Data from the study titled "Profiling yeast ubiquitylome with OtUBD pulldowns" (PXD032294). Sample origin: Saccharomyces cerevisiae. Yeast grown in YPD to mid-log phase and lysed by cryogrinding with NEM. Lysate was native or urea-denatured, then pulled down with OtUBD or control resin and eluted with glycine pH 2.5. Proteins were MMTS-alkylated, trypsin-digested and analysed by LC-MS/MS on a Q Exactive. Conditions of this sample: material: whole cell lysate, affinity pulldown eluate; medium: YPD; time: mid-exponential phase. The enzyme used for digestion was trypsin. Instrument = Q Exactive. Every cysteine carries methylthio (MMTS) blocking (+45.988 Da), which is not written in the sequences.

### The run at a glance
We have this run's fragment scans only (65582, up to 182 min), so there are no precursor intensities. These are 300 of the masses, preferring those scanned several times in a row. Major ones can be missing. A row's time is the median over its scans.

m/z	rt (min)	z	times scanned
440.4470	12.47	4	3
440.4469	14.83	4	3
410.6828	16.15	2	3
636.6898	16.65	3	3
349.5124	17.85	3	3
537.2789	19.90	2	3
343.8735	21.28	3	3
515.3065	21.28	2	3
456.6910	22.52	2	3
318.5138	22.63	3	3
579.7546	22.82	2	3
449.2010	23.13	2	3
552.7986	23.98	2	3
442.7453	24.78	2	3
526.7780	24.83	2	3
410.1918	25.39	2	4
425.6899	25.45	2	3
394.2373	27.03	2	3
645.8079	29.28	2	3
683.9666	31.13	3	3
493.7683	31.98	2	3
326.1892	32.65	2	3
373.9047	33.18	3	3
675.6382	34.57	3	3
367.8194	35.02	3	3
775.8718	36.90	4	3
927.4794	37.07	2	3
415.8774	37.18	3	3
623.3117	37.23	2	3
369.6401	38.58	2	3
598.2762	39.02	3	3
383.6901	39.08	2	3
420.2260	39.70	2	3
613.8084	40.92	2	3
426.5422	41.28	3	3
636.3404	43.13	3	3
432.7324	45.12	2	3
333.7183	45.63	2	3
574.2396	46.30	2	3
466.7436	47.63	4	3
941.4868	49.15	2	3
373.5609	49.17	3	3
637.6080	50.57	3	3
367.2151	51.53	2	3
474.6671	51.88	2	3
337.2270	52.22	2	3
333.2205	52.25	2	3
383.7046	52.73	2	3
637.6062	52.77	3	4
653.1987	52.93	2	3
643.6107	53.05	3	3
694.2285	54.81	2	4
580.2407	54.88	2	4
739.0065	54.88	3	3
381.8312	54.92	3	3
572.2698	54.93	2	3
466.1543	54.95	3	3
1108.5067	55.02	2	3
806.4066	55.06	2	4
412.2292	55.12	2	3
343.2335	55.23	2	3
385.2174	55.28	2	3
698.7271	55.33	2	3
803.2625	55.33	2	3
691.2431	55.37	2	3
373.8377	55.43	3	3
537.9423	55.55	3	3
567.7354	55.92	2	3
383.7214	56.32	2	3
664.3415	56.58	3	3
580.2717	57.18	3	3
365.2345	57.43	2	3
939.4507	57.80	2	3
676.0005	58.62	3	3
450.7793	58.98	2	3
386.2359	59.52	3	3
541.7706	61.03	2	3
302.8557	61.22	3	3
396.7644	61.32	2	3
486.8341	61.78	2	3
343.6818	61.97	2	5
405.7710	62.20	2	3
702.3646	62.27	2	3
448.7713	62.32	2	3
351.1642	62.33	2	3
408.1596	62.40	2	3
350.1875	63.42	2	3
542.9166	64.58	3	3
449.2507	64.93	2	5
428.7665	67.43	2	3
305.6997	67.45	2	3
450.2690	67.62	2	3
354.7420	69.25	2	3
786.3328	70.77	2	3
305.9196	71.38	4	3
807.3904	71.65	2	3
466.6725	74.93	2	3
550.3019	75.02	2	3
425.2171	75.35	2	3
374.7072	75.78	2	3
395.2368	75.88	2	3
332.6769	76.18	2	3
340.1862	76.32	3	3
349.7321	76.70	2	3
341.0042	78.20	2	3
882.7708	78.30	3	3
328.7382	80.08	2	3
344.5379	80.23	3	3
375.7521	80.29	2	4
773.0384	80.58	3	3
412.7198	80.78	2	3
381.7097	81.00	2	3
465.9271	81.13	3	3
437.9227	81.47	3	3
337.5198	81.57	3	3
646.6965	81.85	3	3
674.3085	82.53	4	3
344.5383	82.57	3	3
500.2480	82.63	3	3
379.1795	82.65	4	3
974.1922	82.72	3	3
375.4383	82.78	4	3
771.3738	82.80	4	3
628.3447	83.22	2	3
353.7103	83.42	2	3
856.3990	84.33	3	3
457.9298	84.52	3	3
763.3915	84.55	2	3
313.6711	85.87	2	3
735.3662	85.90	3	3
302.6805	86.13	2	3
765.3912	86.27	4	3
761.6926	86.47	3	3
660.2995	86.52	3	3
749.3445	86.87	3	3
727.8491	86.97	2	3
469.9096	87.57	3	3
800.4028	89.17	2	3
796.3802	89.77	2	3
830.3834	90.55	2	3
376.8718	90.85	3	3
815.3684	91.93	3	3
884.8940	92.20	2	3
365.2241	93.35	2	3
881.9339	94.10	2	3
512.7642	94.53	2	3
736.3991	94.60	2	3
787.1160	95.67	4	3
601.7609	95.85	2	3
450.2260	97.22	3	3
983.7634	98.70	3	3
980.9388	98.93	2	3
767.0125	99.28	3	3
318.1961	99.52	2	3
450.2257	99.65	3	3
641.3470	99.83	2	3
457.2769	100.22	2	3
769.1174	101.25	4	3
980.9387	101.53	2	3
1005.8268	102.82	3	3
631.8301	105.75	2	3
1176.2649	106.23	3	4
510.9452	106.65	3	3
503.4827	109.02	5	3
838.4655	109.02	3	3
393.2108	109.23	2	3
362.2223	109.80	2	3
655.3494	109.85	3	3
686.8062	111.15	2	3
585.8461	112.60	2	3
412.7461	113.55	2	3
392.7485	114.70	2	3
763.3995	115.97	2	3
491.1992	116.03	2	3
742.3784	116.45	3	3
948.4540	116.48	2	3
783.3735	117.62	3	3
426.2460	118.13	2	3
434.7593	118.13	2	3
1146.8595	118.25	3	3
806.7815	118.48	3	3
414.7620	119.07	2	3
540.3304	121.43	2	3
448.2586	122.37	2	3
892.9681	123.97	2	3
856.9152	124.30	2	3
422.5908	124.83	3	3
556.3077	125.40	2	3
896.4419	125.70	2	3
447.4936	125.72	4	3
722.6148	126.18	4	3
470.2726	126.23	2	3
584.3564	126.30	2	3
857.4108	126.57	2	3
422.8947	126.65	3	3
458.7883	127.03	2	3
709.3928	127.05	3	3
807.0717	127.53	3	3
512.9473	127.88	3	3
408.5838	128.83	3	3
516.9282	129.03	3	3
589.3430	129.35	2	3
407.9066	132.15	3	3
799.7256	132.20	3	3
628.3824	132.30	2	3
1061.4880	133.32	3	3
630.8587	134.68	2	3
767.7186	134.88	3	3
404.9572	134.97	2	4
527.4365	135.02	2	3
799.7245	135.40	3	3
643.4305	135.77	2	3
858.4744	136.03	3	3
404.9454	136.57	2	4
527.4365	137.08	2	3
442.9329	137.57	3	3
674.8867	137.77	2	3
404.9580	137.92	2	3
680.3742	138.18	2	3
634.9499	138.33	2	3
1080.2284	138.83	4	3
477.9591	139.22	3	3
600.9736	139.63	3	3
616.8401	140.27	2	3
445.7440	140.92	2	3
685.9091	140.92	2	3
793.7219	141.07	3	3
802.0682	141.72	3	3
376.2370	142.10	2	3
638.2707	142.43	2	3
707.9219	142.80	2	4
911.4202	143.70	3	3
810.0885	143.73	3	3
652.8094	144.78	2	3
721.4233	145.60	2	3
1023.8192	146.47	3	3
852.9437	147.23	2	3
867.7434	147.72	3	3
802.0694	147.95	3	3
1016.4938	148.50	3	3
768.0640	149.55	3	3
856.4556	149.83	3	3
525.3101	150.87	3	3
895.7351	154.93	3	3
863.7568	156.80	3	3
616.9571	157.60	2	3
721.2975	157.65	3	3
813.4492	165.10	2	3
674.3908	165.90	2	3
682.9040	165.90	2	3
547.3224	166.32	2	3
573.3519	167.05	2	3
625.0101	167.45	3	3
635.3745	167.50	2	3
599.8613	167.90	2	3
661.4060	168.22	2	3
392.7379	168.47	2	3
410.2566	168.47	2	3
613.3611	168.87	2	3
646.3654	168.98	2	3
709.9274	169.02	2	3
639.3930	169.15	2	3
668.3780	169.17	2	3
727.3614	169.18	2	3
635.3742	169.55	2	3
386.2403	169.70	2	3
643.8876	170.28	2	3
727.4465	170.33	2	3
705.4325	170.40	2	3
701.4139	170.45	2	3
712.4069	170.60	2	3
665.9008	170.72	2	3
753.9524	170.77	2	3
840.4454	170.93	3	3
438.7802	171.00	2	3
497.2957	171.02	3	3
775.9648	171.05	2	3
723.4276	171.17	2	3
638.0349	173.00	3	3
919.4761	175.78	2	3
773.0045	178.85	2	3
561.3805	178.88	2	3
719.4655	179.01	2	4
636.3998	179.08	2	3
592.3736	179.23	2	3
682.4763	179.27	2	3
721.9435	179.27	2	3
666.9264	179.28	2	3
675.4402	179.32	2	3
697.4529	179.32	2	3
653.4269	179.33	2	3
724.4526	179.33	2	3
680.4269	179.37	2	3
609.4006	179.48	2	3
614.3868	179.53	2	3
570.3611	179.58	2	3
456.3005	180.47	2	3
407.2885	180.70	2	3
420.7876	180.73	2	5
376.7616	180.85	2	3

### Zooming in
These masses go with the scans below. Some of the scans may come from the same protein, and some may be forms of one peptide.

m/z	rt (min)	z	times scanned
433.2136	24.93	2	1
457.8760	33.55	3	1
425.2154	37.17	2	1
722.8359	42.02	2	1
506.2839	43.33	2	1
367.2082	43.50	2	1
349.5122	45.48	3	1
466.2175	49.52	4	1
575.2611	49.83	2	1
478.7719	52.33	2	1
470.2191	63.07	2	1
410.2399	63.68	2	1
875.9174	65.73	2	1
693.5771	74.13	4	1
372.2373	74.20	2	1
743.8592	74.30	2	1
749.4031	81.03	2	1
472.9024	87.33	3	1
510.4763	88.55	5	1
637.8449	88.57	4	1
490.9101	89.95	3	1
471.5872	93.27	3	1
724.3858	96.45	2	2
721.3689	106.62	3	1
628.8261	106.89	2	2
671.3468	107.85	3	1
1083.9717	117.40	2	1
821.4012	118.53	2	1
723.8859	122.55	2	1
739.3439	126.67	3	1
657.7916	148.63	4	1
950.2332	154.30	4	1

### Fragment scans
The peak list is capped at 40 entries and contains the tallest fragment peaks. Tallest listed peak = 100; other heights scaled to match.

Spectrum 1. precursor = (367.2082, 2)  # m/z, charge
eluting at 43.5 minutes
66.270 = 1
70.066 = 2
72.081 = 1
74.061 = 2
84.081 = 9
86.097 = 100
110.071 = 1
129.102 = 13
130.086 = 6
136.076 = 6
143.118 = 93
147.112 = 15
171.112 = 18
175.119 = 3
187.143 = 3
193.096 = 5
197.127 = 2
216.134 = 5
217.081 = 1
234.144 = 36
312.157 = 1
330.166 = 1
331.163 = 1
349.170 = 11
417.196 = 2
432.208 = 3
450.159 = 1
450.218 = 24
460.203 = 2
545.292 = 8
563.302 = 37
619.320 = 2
First choice: GLLTDSK (0.99)
Fragment ions: 74.06: imm. T; 84.08: imm. K-NH3; 86.10: imm. L/I; 129.10: y1-H2O; 130.09: y1-NH3; 143.12: a2; 147.11: y1; 171.11: b2; 216.13: y2-H2O; 217.08: internal TD; 234.14: y2; 312.16: internal LTD-H2O; 330.17: internal LTD; 331.16: y3-H2O; 349.17: y3; 417.20: internal LTDS; 432.21: y4-H2O; 450.22: y4; 545.29: y5-H2O; 563.30: y5

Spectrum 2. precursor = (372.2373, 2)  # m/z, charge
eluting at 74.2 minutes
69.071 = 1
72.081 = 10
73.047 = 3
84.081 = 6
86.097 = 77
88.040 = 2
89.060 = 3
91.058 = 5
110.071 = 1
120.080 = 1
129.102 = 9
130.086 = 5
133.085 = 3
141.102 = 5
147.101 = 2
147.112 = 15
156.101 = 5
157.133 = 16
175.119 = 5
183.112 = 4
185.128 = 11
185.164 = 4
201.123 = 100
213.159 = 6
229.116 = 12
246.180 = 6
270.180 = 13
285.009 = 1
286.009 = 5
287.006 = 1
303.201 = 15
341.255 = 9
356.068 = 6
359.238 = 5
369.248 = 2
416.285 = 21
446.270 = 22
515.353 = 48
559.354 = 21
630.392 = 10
First choice: DIVLGVK (0.98)
Fragment ions: 72.08: imm. V; 84.08: imm. K-NH3; 86.10: imm. L/I; 88.04: a1; 129.10: y1-H2O; 130.09: y1-NH3; 147.11: y1; 185.16: internal IV-CO; 201.12: a2; 213.16: internal IV; 229.12: b2; 246.18: y2; 270.18: internal VLG; 303.20: y3; 369.25: internal VLGV; 416.29: y4; 515.35: y5

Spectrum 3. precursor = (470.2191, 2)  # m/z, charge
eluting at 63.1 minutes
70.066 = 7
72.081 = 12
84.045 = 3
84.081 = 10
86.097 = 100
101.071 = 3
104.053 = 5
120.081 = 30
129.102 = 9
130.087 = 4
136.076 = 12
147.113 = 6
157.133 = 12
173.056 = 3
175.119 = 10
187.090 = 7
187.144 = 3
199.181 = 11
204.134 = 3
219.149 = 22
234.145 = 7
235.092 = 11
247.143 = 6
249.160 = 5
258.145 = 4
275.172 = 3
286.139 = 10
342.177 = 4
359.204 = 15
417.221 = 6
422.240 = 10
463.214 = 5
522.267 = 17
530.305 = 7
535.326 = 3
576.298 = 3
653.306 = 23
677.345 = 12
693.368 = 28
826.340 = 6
First choice: LCTLNDSK (0.99)
Fragment ions: 84.08: imm. K-NH3; 86.10: imm. L/I; 129.10: y1-H2O; 130.09: y1-NH3; 147.11: y1; 234.15: y2; 235.09: a2; 463.21: y4; 576.30: y5; 677.35: y6; 826.34: y7

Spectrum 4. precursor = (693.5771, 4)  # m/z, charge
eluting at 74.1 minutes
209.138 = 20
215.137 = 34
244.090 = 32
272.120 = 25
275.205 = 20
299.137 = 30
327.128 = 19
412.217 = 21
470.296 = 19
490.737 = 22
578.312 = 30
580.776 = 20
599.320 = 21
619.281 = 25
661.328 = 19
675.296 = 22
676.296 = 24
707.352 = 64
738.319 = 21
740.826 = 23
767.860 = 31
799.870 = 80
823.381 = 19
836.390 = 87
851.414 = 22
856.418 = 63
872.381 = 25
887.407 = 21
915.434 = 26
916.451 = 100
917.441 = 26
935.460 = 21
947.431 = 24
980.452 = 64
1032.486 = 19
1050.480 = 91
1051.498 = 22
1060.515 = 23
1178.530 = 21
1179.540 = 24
First choice: VKEHDEIEEQGDALQDVEESSEKK (0.90)
Fragment ions: 244.09: internal QD; 275.21: y2; 490.74: b8(2+); 578.31: y5; 580.78: y10-H2O(2+); 619.28: b10(2+); 707.35: y6; 740.83: b13(2+); 767.86: y14(2+); 823.38: y15-NH3(2+); 836.39: y7; 851.41: b7; 887.41: y16-H2O(2+); 917.44: y8-H2O; 935.46: y8; 980.45: b8; 1032.49: y9-H2O; 1050.48: y9; 1178.53: y10; 1179.54: y10 13C

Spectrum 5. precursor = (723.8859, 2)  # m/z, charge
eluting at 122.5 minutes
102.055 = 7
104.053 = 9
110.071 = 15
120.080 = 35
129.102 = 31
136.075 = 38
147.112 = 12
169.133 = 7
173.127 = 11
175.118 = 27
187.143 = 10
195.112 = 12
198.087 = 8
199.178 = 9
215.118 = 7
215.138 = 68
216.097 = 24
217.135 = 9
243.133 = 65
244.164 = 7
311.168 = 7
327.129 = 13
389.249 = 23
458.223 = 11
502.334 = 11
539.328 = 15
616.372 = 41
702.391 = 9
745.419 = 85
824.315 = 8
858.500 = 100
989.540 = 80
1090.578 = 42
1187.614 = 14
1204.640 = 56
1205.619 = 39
First choice: IENTMLENITLR (0.99)
Fragment ions: 102.06: imm. E; 104.05: imm. M; 175.12: y1; 198.09: internal NT-H2O; 215.14: a2; 216.10: internal NT; 243.13: b2; 389.25: y3; 458.22: b4; 502.33: y4; 616.37: y5; 745.42: y6; 858.50: y7; 989.54: y8; 1090.58: y9; 1187.61: y10-NH3; 1204.64: y10

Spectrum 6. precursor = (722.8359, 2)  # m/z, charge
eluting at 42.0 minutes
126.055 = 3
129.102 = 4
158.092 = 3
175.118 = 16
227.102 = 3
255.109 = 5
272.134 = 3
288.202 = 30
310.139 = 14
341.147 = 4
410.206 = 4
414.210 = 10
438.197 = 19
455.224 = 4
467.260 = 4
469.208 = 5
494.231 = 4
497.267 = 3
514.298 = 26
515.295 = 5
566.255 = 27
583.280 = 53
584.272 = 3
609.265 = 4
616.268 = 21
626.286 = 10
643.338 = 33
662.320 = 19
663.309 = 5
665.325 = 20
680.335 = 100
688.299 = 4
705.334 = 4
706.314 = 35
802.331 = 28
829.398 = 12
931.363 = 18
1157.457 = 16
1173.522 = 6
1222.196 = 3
First choice: DRATGDADEPELR (0.99)
Fragment ions: 158.09: y1-NH3; 175.12: y1; 227.10: internal EP; 255.11: b2-NH3; 272.13: b2; 288.20: y2; 497.27: y4-NH3; 514.30: y4; 616.27: b6; 643.34: y5; 665.33: y12(2+); 802.33: b8; 829.40: y7; 931.36: b9; 1157.46: b11; 1173.52: y11

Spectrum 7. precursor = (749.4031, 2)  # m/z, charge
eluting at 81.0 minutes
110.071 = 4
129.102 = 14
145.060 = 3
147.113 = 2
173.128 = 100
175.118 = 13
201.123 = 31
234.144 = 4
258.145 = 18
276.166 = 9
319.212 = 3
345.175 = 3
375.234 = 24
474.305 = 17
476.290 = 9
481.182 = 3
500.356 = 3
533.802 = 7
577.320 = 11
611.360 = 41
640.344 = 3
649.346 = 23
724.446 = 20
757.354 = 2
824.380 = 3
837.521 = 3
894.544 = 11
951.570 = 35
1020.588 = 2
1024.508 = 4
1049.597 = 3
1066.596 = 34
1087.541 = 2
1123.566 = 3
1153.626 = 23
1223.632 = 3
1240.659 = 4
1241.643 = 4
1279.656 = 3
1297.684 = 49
First choice: TVGSSN(deam)GGLIHVVTR (0.99)
Fragment ions: 110.07: imm. H; 145.06: internal GS; 173.13: a2; 175.12: y1; 201.12: b2; 258.15: b3; 276.17: y2; 345.18: b4; 375.23: y3; 474.31: y4; 476.29: y9(2+); 533.80: y10(2+); 577.32: y11(2+); 611.36: y5; 640.34: y13-H2O(2+); 649.35: y13(2+); 724.45: y6; 837.52: y7; 894.54: y8; 951.57: y9; 1024.51: b11; 1066.60: y10; 1123.57: b12; 1153.63: y11; 1223.63: y12-NH3; 1240.66: y12; 1297.68: y13

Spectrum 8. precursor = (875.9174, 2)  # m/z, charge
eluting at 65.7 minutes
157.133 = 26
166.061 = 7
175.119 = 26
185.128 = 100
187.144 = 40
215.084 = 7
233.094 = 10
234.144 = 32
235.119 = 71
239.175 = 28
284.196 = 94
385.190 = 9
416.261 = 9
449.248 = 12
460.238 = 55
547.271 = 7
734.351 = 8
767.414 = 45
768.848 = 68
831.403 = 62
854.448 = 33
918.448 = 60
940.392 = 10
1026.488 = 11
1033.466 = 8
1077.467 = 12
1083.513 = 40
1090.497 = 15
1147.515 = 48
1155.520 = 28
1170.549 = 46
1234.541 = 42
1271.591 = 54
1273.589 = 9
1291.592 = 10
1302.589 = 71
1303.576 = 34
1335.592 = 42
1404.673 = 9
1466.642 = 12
First choice: TLPHFSKDDYSPESK (0.98)
Fragment ions: 187.14: a2; 234.14: y2; 284.20: a3; 449.25: b4; 460.24: y4; 547.27: y5; 768.85: y13(2+); 940.39: y8; 1155.52: y10; 1273.59: b11-H2O; 1291.59: b11; 1302.59: y11

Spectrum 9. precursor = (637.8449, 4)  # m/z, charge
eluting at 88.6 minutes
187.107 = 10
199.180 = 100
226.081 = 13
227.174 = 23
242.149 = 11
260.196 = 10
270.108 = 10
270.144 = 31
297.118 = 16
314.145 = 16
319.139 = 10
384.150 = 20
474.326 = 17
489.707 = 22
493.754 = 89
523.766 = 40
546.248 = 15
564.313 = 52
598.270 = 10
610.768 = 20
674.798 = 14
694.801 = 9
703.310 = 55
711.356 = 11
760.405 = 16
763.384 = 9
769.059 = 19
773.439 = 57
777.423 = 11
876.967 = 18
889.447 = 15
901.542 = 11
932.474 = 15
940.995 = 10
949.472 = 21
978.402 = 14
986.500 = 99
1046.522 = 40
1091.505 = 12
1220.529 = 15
First choice: IIQNAQQTFHIDHTKPSDLTIK (0.90)
Fragment ions: 199.18: a2; 227.17: b2; 260.20: y2; 314.15: internal QNA; 474.33: y4; 773.44: y7; 876.97: y15(2+); 901.54: y8; 932.47: y16-NH3(2+); 941.00: y16(2+)

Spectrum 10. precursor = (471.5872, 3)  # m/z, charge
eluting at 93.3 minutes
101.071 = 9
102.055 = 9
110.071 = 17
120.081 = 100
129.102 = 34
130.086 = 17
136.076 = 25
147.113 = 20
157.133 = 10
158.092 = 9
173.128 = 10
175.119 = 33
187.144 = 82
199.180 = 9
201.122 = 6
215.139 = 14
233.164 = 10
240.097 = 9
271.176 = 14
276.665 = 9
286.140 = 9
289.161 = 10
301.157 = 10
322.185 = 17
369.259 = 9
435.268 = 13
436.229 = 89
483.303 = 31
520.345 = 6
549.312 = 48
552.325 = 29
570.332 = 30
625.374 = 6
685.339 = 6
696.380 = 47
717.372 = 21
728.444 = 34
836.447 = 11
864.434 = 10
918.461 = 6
First choice: RVINSM(ox)FIFNR (0.99)
Fragment ions: 120.08: b2-NH3(2+); 158.09: y1-NH3; 175.12: y1; 276.67: b5-H2O(2+); 289.16: y2; 369.26: b3; 436.23: y3; 483.30: b4; 549.31: y4; 552.33: b5-H2O; 570.33: b5; 696.38: y5; 717.37: b6; 864.43: b7

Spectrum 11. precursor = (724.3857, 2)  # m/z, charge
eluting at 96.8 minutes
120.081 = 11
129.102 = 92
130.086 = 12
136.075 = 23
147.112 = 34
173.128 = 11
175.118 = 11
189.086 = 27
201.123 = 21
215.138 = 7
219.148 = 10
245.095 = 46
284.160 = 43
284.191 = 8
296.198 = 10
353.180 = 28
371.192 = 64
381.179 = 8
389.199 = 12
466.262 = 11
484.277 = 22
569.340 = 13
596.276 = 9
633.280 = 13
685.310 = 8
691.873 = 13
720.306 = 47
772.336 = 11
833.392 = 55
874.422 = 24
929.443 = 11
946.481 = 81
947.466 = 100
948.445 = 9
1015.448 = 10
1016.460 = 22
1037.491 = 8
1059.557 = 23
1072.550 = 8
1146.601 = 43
First choice: STISIIISNNEEK (0.99)
Fragment ions: 129.10: y1-H2O; 130.09: y1-NH3; 147.11: y1; 173.13: internal IS-CO; 189.09: b2; 201.12: internal IS; 215.14: internal TI; 284.16: b3-H2O; 371.19: b4-H2O; 389.20: b4; 484.28: b5-H2O; 633.28: y5; 720.31: y6; 833.39: y7; 929.44: y8-NH3; 946.48: y8; 1059.56: y9; 1146.60: y10

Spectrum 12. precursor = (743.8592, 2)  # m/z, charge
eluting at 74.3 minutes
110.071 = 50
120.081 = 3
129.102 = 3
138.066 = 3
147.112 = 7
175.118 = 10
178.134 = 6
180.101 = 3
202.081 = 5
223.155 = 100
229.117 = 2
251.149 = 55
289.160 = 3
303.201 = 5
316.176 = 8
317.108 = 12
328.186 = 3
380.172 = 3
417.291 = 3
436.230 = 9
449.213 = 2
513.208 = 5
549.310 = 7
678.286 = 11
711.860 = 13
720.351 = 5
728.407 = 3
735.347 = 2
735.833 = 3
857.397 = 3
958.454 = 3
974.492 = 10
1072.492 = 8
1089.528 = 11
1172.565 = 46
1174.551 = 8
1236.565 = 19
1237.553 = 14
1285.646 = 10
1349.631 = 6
First choice: HIM(ox)DNDPVLFNR (0.99)
Fragment ions: 110.07: imm. H; 120.08: imm. F; 175.12: y1; 223.16: a2; 251.15: b2; 289.16: y2; 380.17: b3-H2O; 436.23: y3; 449.21: b4-CH4SO; 513.21: b4; 549.31: y4; 711.86: parent-CH4SO(2+); 728.41: y6-NH3; 735.35: parent-NH3(2+); 974.49: y8; 1072.49: y9-NH3; 1089.53: y9; 1172.57: y10-CH4SO; 1236.57: y10; 1285.65: y11-CH4SO; 1349.63: y11

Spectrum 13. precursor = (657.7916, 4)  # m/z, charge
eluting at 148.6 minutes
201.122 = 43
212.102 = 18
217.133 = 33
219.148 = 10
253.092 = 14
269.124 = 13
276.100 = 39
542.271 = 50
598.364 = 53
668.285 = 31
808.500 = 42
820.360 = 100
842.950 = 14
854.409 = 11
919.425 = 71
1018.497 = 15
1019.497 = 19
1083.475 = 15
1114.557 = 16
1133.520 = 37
First choice: M(ox)QPFDSGHDDLVHDVVYDFYGR (0.90)
Fragment ions: 212.10: b2-CH4SO; 253.09: internal HD; 276.10: b2; 542.27: y4; 820.36: y6; 919.43: y7; 1018.50: y8; 1133.52: y9

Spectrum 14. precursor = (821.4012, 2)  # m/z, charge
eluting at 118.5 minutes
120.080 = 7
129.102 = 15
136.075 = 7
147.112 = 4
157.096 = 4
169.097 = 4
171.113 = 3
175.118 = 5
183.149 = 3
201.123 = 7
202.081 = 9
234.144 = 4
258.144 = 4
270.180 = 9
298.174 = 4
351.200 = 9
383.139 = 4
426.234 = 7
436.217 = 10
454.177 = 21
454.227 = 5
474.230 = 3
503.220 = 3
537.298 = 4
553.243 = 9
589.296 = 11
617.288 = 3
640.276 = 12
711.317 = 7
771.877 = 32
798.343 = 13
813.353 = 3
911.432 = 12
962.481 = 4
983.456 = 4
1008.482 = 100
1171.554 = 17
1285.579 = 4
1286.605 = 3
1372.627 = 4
First choice: VGLSNYPLSASVACSK (0.99)
Fragment ions: 129.10: a2; 136.08: imm. Y; 147.11: y1; 157.10: b2; 171.11: internal GL; 201.12: internal LS; 202.08: internal SN; 234.14: y2; 258.14: internal GLS; 270.18: b3; 298.17: internal PLS; 383.14: y3; 454.18: y4; 454.23: b5-NH3; 553.24: y5; 617.29: b6-NH3; 640.28: y6; 711.32: y7; 771.88: y15(2+); 798.34: y8; 911.43: y9; 1008.48: y10; 1171.55: y11; 1285.58: y12; 1372.63: y13

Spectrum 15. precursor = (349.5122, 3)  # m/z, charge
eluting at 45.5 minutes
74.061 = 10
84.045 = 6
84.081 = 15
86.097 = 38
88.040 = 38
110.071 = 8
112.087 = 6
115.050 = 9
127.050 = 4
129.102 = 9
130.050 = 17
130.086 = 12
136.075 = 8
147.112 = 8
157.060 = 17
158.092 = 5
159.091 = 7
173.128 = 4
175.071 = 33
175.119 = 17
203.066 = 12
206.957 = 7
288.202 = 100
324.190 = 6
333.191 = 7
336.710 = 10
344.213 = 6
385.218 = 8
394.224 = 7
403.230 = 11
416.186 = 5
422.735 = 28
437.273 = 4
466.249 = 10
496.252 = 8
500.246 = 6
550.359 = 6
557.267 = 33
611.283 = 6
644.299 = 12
First choice: DSGDRIDLR (0.99)
Fragment ions: 86.10: imm. L/I; 88.04: a1; 112.09: imm. R-NH3; 158.09: y1-NH3; 175.07: a2; 175.12: y1; 203.07: b2; 288.20: y2; 336.71: y5(2+); 385.22: y3-H2O; 394.22: y6(2+); 403.23: y3; 416.19: internal SGDR; 422.74: y7(2+); 466.25: y8(2+); 500.25: internal DRID; 644.30: b6

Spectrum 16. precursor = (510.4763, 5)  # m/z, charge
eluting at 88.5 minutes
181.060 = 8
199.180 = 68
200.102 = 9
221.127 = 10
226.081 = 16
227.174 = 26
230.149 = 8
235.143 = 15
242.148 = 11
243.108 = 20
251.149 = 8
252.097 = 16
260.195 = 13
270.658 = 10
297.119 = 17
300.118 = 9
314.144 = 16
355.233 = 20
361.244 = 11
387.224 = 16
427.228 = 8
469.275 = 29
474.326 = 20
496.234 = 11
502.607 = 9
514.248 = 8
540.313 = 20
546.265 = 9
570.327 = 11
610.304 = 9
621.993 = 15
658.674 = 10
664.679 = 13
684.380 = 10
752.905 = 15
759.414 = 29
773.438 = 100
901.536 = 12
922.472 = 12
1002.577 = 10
The same neutral mass as scan 9, at another charge and at about the same time. Recurring here: scan 9's b2, y2, y4, y7 and y8.
First choice: IIQNAQQTFHIDHTKPSDLTIK (0.99)
Fragment ions: 199.18: a2; 200.10: internal AQ; 227.17: b2; 230.15: internal TK; 242.15: internal IQ; 243.11: internal QN; 251.15: internal HI; 260.20: y2; 300.12: internal PSD; 314.14: internal QNA; 355.23: b3; 361.24: y3; 387.22: y7(2+); 427.23: internal IQNA; 469.28: b4; 474.33: y4; 514.25: internal PSDLT; 540.31: b5; 570.33: y10(2+); 684.38: y12(2+); 752.91: y13(2+); 773.44: y7; 901.54: y8; 1002.58: y9

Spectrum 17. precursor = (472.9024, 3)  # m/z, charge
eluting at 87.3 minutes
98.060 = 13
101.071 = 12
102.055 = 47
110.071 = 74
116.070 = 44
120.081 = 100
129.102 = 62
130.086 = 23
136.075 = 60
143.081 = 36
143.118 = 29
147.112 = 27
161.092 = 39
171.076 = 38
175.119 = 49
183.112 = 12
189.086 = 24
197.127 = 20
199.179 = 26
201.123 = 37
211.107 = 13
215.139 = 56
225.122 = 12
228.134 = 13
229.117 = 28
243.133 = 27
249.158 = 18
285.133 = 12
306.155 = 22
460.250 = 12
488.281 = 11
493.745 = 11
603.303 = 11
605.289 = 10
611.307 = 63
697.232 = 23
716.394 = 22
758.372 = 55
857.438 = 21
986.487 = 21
First choice: STEIEVFHPAMR (0.99)
Fragment ions: 102.06: imm. E; 110.07: imm. H; 120.08: imm. F; 161.09: a2; 171.08: b2-H2O; 175.12: y1; 189.09: b2; 215.14: internal EI-CO; 225.12: internal EI-H2O; 229.12: y4-NH3(2+); 243.13: internal EI; 285.13: internal FH; 306.16: y2; 493.75: y8(2+); 611.31: y5; 758.37: y6; 857.44: y7; 986.49: y8

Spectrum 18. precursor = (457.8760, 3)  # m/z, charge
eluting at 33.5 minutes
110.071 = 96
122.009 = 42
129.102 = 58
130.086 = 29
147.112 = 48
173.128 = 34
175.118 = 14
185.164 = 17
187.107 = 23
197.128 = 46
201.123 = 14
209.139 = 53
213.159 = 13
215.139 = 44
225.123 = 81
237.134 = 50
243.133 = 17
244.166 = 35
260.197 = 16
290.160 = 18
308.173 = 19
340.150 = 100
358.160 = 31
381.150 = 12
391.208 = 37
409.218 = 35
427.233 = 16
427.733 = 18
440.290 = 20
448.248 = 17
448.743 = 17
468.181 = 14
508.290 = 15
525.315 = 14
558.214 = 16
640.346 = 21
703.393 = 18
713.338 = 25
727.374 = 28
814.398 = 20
First choice: HVATCSSDQHIK (0.99)
Fragment ions: 110.07: imm. H; 129.10: y1-H2O; 130.09: y1-NH3; 147.11: y1; 209.14: a2; 237.13: b2; 260.20: y2; 290.16: b3-H2O; 308.17: b3; 381.15: internal DQH; 391.21: b4-H2O; 409.22: b4; 468.18: internal SDQH; 508.29: y4-NH3; 525.32: y4; 558.21: b5; 640.35: y5; 727.37: y6; 814.40: y7

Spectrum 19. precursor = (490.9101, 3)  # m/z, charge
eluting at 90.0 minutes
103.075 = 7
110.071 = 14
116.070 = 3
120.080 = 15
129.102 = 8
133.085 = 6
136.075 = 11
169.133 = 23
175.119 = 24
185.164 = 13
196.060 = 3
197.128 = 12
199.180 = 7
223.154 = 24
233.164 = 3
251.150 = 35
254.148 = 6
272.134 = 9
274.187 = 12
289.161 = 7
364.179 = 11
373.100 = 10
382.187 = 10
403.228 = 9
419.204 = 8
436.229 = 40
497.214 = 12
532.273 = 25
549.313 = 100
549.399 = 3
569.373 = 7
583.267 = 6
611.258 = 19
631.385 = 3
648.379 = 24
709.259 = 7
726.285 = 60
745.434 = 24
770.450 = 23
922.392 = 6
Compared with scan 12, the neutral mass is about 16.00 Da lighter. Recurring here: scan 12's b2, y1, y2, y3 and y4. Moved by the same mass: scan 12's b4 to 497.21.
First choice: HIMDNDPVLFNR (0.99)
Fragment ions: 110.07: imm. H; 120.08: imm. F; 169.13: internal PV-CO; 175.12: y1; 197.13: internal PV; 223.15: a2; 251.15: b2; 272.13: y2-NH3; 289.16: y2; 364.18: b3-H2O; 382.19: b3; 419.20: y3-NH3; 436.23: y3; 497.21: b4; 549.31: y4; 583.27: b10-NH3(2+); 611.26: b5; 648.38: y5; 709.26: b6-NH3; 726.29: b6; 745.43: y6

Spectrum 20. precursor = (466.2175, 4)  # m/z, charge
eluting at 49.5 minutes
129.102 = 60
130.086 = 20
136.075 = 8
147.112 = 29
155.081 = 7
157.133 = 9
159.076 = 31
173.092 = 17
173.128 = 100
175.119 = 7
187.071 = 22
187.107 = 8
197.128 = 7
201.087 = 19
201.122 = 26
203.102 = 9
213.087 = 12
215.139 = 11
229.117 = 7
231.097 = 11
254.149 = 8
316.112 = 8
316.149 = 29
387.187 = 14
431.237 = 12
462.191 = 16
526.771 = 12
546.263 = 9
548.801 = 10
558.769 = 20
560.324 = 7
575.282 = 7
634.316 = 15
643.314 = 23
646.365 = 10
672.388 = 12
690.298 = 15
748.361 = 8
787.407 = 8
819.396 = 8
First choice: SLDAETEAEEDHM(ox)LKK (0.90)
Fragment ions: 129.10: y1-H2O; 130.09: y1-NH3; 147.11: y1; 173.13: a2; 201.12: b2; 316.11: internal DAE; 316.15: b3; 387.19: b4; 526.77: y9-CH4SO(2+); 558.77: y9(2+); 672.39: y5; 787.41: y6

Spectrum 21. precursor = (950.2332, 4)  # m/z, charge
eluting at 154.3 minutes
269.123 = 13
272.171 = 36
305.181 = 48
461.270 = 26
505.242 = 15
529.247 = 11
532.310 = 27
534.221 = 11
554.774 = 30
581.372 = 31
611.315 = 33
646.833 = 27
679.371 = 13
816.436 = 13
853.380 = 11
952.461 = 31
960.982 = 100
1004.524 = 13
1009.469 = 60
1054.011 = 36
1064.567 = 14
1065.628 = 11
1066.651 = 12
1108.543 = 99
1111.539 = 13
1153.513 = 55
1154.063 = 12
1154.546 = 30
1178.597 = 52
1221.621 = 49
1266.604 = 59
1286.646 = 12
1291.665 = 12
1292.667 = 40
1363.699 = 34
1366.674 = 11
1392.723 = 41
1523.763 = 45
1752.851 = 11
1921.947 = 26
First choice: SVVHPGEM(ox)VGVLAAQSIGEPATQMTLNTFHFAGVASK (0.99)
Fragment ions: 305.18: y3; 461.27: y5; 505.24: b10(2+); 532.31: y6; 554.77: b11(2+); 611.32: b12(2+); 646.83: b13(2+); 679.37: y7; 816.44: y8; 853.38: b8; 952.46: b9; 960.98: y18(2+); 1009.47: b10; 1054.01: y20(2+); 1064.57: y10; 1108.54: b11; 1154.06: y22(2+); 1178.60: y11; 1221.62: b12; 1291.67: y12; 1292.67: b13; 1363.70: b14; 1392.72: y13; 1523.76: y14; 1752.85: y16

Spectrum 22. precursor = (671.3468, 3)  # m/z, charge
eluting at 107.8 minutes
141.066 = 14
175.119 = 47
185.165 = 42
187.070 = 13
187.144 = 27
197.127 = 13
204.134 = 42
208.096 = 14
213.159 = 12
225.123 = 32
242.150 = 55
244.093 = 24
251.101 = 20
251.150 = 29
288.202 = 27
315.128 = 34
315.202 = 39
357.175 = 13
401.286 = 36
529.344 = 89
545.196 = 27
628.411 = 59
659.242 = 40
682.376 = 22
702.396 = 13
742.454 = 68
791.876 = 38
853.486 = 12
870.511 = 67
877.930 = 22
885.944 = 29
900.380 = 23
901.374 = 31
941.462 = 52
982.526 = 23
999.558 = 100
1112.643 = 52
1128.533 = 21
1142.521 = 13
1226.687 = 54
First choice: IQDYEHNIEQNVQILR (0.99)
Fragment ions: 175.12: y1; 225.12: b2-NH3; 242.15: b2; 244.09: internal QD; 288.20: y2; 357.18: b3; 401.29: y3; 529.34: y4; 545.20: internal DYEH; 628.41: y5; 682.38: y11(2+); 742.45: y6; 853.49: y7-NH3; 870.51: y7; 885.94: y14(2+); 900.38: b7; 941.46: y15-NH3(2+); 982.53: y8-NH3; 999.56: y8; 1112.64: y9; 1142.52: b9; 1226.69: y10

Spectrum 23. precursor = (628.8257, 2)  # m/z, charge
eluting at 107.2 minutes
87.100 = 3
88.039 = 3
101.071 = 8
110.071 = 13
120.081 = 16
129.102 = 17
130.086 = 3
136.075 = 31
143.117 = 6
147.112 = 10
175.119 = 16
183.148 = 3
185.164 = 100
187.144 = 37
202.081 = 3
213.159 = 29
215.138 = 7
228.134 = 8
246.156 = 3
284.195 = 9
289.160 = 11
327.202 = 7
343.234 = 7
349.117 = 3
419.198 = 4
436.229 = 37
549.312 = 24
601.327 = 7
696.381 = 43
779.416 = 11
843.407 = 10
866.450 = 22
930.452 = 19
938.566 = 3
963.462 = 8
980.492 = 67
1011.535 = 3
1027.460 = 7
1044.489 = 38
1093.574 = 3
Against scan 10, this peptide measures about 156.10 Da lighter. Shared peaks include scan 10's y1, y2, y3, y4 and y5. Moved by the same mass: that scan's b3 to 213.16 (b2 here), b4 to 327.20 (b3 here).
First choice: VINSM(ox)FIFNR (0.99)
Fragment ions: 120.08: imm. F; 175.12: y1; 185.16: a2; 202.08: internal NS; 213.16: b2; 228.13: internal IN; 289.16: y2; 327.20: b3; 349.12: internal NSM(ox); 419.20: y3-NH3; 436.23: y3; 549.31: y4; 696.38: y5; 779.42: y6-CH4SO; 843.41: y6; 866.45: y7-CH4SO; 930.45: y7; 980.49: y8-CH4SO; 1027.46: y8-NH3; 1044.49: y8; 1093.57: y9-CH4SO

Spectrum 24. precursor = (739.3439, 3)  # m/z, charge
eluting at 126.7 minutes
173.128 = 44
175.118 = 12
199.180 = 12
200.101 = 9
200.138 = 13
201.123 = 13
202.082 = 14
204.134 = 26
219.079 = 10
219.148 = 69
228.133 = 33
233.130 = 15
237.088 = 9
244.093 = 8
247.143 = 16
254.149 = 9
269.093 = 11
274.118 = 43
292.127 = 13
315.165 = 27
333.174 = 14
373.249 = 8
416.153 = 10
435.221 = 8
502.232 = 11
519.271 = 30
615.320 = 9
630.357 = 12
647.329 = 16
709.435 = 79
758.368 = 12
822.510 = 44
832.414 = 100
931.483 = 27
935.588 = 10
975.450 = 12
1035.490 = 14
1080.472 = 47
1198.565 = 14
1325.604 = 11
First choice: GSFINIAQM(ox)SACVGQQSVEGK (0.90)
Fragment ions: 200.10: internal AQ; 200.14: internal IN-CO; 204.13: y2; 228.13: internal IN; 274.12: b3-H2O; 292.13: b3; 315.17: y3-H2O; 333.17: y3; 502.23: b5-NH3; 519.27: y5; 615.32: b6-NH3; 647.33: y6; 758.37: y7-NH3; 832.41: y8; 931.48: y9; 1080.47: y10

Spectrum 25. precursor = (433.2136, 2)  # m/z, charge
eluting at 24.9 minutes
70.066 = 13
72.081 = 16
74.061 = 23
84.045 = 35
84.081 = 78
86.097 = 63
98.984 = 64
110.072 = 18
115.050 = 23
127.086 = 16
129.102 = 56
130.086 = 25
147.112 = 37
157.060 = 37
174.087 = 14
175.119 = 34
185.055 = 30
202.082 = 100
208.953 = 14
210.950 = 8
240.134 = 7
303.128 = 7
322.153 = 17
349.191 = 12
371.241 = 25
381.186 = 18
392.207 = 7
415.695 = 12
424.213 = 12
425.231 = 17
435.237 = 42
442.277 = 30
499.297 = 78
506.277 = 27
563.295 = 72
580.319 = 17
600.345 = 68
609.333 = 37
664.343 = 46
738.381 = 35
First choice: SNTGALM(ox)R (0.99)
Fragment ions: 74.06: imm. T; 86.10: imm. L/I; 174.09: a2; 175.12: y1; 185.06: b2-NH3; 202.08: b2; 303.13: b3; 322.15: y2; 371.24: y3-CH4SO; 381.19: y7-NH3(2+); 435.24: y3; 442.28: y4-CH4SO; 499.30: y5-CH4SO; 506.28: y4; 563.30: y5; 600.35: y6-CH4SO; 664.34: y6

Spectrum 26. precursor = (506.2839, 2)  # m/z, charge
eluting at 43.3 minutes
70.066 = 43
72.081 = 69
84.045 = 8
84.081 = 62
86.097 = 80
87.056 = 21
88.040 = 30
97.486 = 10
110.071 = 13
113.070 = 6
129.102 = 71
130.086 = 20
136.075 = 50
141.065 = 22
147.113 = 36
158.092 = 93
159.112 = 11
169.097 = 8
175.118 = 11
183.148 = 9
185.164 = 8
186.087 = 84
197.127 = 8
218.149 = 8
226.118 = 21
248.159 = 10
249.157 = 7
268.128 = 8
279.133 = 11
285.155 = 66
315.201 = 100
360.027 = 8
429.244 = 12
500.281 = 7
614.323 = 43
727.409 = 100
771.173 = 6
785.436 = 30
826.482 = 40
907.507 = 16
First choice: NAVLNANPAK (0.99)
Fragment ions: 70.07: imm. P; 72.08: imm. V; 84.08: imm. K-NH3; 86.10: imm. L/I; 87.06: a1; 129.10: y1-H2O; 130.09: y1-NH3; 147.11: y1; 158.09: a2; 169.10: internal PA; 186.09: b2; 218.15: y2; 268.13: b3-NH3; 285.16: b3; 315.20: y3; 429.24: y4; 500.28: y5; 614.32: y6; 727.41: y7; 826.48: y8

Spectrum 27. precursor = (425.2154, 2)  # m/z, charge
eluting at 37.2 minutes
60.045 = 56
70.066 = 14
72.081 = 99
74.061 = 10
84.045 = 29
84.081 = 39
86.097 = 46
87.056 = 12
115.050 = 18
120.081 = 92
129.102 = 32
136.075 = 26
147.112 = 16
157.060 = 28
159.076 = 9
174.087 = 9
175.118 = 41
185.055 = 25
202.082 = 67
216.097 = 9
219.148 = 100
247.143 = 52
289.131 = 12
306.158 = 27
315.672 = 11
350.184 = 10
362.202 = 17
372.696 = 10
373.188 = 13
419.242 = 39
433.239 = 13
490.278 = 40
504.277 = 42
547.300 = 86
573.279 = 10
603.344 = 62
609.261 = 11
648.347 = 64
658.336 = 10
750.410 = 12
Relative to scan 25, this peptide measures about 16.00 Da lighter. Recurring here: that scan's b2 and y1. Moved by the same mass: scan 25's y2 to 306.16, y3 to 419.24, y4 to 490.28, y5 to 547.30, y6 to 648.35.
First choice: SNTGALMR (0.99)
Fragment ions: 60.05: a1; 74.06: imm. T; 86.10: imm. L/I; 87.06: imm. N; 159.08: internal TG; 174.09: a2; 175.12: y1; 185.06: b2-NH3; 202.08: b2; 216.10: internal NT; 289.13: y2-NH3; 306.16: y2; 315.67: y6-H2O(2+); 372.70: y7-H2O(2+); 373.19: y7-NH3(2+); 419.24: y3; 490.28: y4; 547.30: y5; 648.35: y6
Probably co-isolated: VFVAASQK, 2+, precursor 425.25. Ions: 147.11: y1; 247.14: b2; 362.20: y3; 433.24: y4; 504.28: y5; 603.34: y6; 750.41: y7

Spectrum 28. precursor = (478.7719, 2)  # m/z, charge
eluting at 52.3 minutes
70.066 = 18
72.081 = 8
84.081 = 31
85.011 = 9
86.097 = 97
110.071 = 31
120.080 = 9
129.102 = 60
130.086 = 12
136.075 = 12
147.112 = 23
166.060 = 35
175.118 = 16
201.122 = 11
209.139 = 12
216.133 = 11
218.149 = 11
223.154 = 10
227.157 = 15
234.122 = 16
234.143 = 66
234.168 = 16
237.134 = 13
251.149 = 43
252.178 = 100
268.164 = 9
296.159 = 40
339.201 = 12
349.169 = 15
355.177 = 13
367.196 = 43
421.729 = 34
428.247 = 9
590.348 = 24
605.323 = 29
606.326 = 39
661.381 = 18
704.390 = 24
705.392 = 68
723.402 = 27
First choice: (pyro)-QALAIKDSK (0.99)
Fragment ions: 84.08: imm. K-NH3; 86.10: imm. L/I; 129.10: y1-H2O; 130.09: y1-NH3; 147.11: y1; 216.13: y2-H2O; 234.14: y2; 268.16: a3; 296.16: b3; 339.20: a4; 349.17: y3; 367.20: b4; 428.25: internal AIKD; 590.35: y5; 661.38: y6; 705.39: b7-H2O; 723.40: b7

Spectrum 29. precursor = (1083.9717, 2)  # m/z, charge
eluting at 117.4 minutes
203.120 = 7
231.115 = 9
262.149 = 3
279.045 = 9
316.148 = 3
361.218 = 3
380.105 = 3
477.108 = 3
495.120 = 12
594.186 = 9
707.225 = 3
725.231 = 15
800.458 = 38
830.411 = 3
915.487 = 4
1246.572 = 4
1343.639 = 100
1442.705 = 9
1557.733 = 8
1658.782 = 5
First choice: MVCETDVPSEDDPTQLVSR (0.99)
Fragment ions: 203.12: a2; 231.12: b2; 262.15: y2; 279.05: internal CE; 316.15: internal TDV; 361.22: y3; 495.12: internal CETD; 725.23: b6; 800.46: y7; 915.49: y8; 1343.64: y12; 1442.71: y13; 1557.73: y14; 1658.78: y15

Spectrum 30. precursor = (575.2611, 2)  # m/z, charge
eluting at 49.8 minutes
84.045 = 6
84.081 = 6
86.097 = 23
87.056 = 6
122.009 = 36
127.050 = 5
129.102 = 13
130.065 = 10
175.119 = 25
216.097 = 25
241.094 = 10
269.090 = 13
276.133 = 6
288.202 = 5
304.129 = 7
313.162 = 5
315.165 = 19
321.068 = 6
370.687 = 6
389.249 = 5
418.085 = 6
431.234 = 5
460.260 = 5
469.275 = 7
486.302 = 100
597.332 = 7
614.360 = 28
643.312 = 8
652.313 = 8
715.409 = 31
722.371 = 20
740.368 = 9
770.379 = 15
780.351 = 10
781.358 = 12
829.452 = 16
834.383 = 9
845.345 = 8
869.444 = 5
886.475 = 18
First choice: GGCGNTQPTIR (0.99)
Fragment ions: 84.05: imm. Q-NH3; 86.10: imm. L/I; 87.06: a2; 175.12: y1; 216.10: internal NT; 288.20: y2; 321.07: b4; 389.25: y3; 418.09: b5-NH3; 469.28: y4-NH3; 486.30: y4; 597.33: y5-NH3; 614.36: y5; 715.41: y6; 829.45: y7; 869.44: y8-NH3; 886.48: y8

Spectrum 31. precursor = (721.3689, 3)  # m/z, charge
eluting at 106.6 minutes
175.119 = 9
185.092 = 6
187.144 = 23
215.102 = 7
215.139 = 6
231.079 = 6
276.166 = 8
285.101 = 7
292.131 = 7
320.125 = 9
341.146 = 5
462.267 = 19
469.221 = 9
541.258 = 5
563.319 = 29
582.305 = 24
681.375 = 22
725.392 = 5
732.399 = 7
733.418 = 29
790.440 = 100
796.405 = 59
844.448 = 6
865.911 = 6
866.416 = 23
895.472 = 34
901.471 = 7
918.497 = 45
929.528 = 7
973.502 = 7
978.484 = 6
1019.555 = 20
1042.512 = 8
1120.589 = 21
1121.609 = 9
First choice: HM(ox)ALLVDVM(ox)TTQGGLTSVTR (0.99)
Fragment ions: 175.12: y1; 187.14: internal LT-CO; 215.10: internal VD; 215.14: internal LT; 276.17: y2; 285.10: b2; 462.27: y4; 469.22: b4; 563.32: y5; 582.31: b5; 681.38: b6; 732.40: b7-CH4SO; 733.42: y7; 790.44: y8; 796.41: b7; 895.47: b8; 901.47: y9-NH3; 918.50: y9; 1019.56: y10; 1042.51: b9; 1120.59: y11

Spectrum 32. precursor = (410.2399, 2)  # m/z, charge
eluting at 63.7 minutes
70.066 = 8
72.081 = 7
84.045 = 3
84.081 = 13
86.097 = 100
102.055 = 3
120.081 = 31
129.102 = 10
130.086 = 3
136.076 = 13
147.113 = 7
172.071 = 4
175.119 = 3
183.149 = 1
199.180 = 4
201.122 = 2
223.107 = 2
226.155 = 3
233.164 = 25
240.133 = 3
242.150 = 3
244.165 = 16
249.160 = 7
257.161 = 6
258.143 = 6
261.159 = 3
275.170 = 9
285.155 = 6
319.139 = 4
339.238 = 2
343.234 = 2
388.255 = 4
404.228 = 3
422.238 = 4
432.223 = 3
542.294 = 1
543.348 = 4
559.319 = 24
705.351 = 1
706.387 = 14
First choice: LFGNIQK (0.99)
Fragment ions: 84.05: imm. Q-NH3; 84.08: imm. K-NH3; 86.10: imm. L/I; 120.08: imm. F; 129.10: y1-H2O; 130.09: y1-NH3; 147.11: y1; 172.07: internal GN; 233.16: a2; 242.15: internal IQ; 257.16: y2-H2O; 258.14: y2-NH3; 261.16: b2; 275.17: y2; 285.16: internal GNI; 319.14: internal FGN; 388.26: y3; 404.23: a4; 432.22: b4; 542.29: y5-NH3; 559.32: y5; 706.39: y6

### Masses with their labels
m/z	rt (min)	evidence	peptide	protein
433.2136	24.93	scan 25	SNTGALM(ox)R	RPO21
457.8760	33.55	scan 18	HVATCSSDQHIK	SEH1
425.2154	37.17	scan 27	SNTGALMR	RPO21
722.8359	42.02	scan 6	DRATGDADEPELR	RPO21
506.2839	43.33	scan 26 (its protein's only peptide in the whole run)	NAVLNANPAK	ALG3 (rests on one peptide)
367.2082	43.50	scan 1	GLLTDSK	TY1B-PR2 (or a close relative)
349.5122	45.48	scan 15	DSGDRIDLR	RPO21
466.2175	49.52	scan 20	SLDAETEAEEDHM(ox)LKK	RPO21
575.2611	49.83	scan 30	GGCGNTQPTIR	RPO21
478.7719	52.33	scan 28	(pyro)-QALAIKDSK	RPO21
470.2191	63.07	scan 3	LCTLNDSK	SEH1
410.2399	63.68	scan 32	LFGNIQK	RPO21
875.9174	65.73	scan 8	TLPHFSKDDYSPESK	RPO21
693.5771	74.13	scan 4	VKEHDEIEEQGDALQDVEESSEKK	DPB4
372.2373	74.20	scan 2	DIVLGVK	RPO21
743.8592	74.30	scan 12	HIM(ox)DNDPVLFNR	RPO21
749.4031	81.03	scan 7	TVGSSN(deam)GGLIHVVTR	RPO21
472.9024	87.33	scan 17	STEIEVFHPAMR	YDL144C
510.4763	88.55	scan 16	IIQNAQQTFHIDHTKPSDLTIK	RPO21
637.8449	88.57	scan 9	IIQNAQQTFHIDHTKPSDLTIK	RPO21
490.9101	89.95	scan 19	HIMDNDPVLFNR	RPO21
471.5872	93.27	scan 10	RVINSM(ox)FIFNR	TY1B-PR2 (or a close relative)
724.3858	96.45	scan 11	STISIIISNNEEK	TY1B-PR2 (or a close relative)
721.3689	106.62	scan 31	HM(ox)ALLVDVM(ox)TTQGGLTSVTR	RPO21
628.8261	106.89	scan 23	VINSM(ox)FIFNR	TY1B-PR2 (or a close relative)
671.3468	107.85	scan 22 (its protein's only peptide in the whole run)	IQDYEHNIEQNVQILR	YHR078W (rests on one peptide)
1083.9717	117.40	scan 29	MVCETDVPSEDDPTQLVSR	RPO21
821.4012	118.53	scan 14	VGLSNYPLSASVACSK	EMG1
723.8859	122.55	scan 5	IENTMLENITLR	RPO21
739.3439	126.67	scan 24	GSFINIAQM(ox)SACVGQQSVEGK	RPO21
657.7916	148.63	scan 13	M(ox)QPFDSGHDDLVHDVVYDFYGR	SEH1
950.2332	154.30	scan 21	SVVHPGEM(ox)VGVLAAQSIGEPATQMTLNTFHFAGVASK	RPO21

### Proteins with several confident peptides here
- Scans 1, 10, 11 and 23: 4 peptides of Transposon Ty1-PR2 Gag-Pol polyprotein (TY1B-PR2, P0C2J0). These scans cover residues 1283-1293 and 1682-1701 of its 1756 residues. Each could also come from a close relative.
- Scans 2, 5, 6, 7, 8, 9, 12, 15, 16, 19, 20, 21, 24, 25, 27, 28, 29, 30, 31 and 32: 17 peptides of DNA-directed RNA polymerase II subunit RPB1 (RPO21, P04050). These scans cover residues 124-132, 146-175, 188-200, 408-416, 435-446, 621-635, 645-651, 753-773, 783-797, 963-991, 1056-1092, 1247-1274, 1367-1386 and 1392-1399 of its 1733 residues.
- Scans 3, 13 and 18: 3 peptides of Nucleoporin SEH1 (SEH1, P53011). These scans cover residues 1-34 and 101-108 of its 349 residues.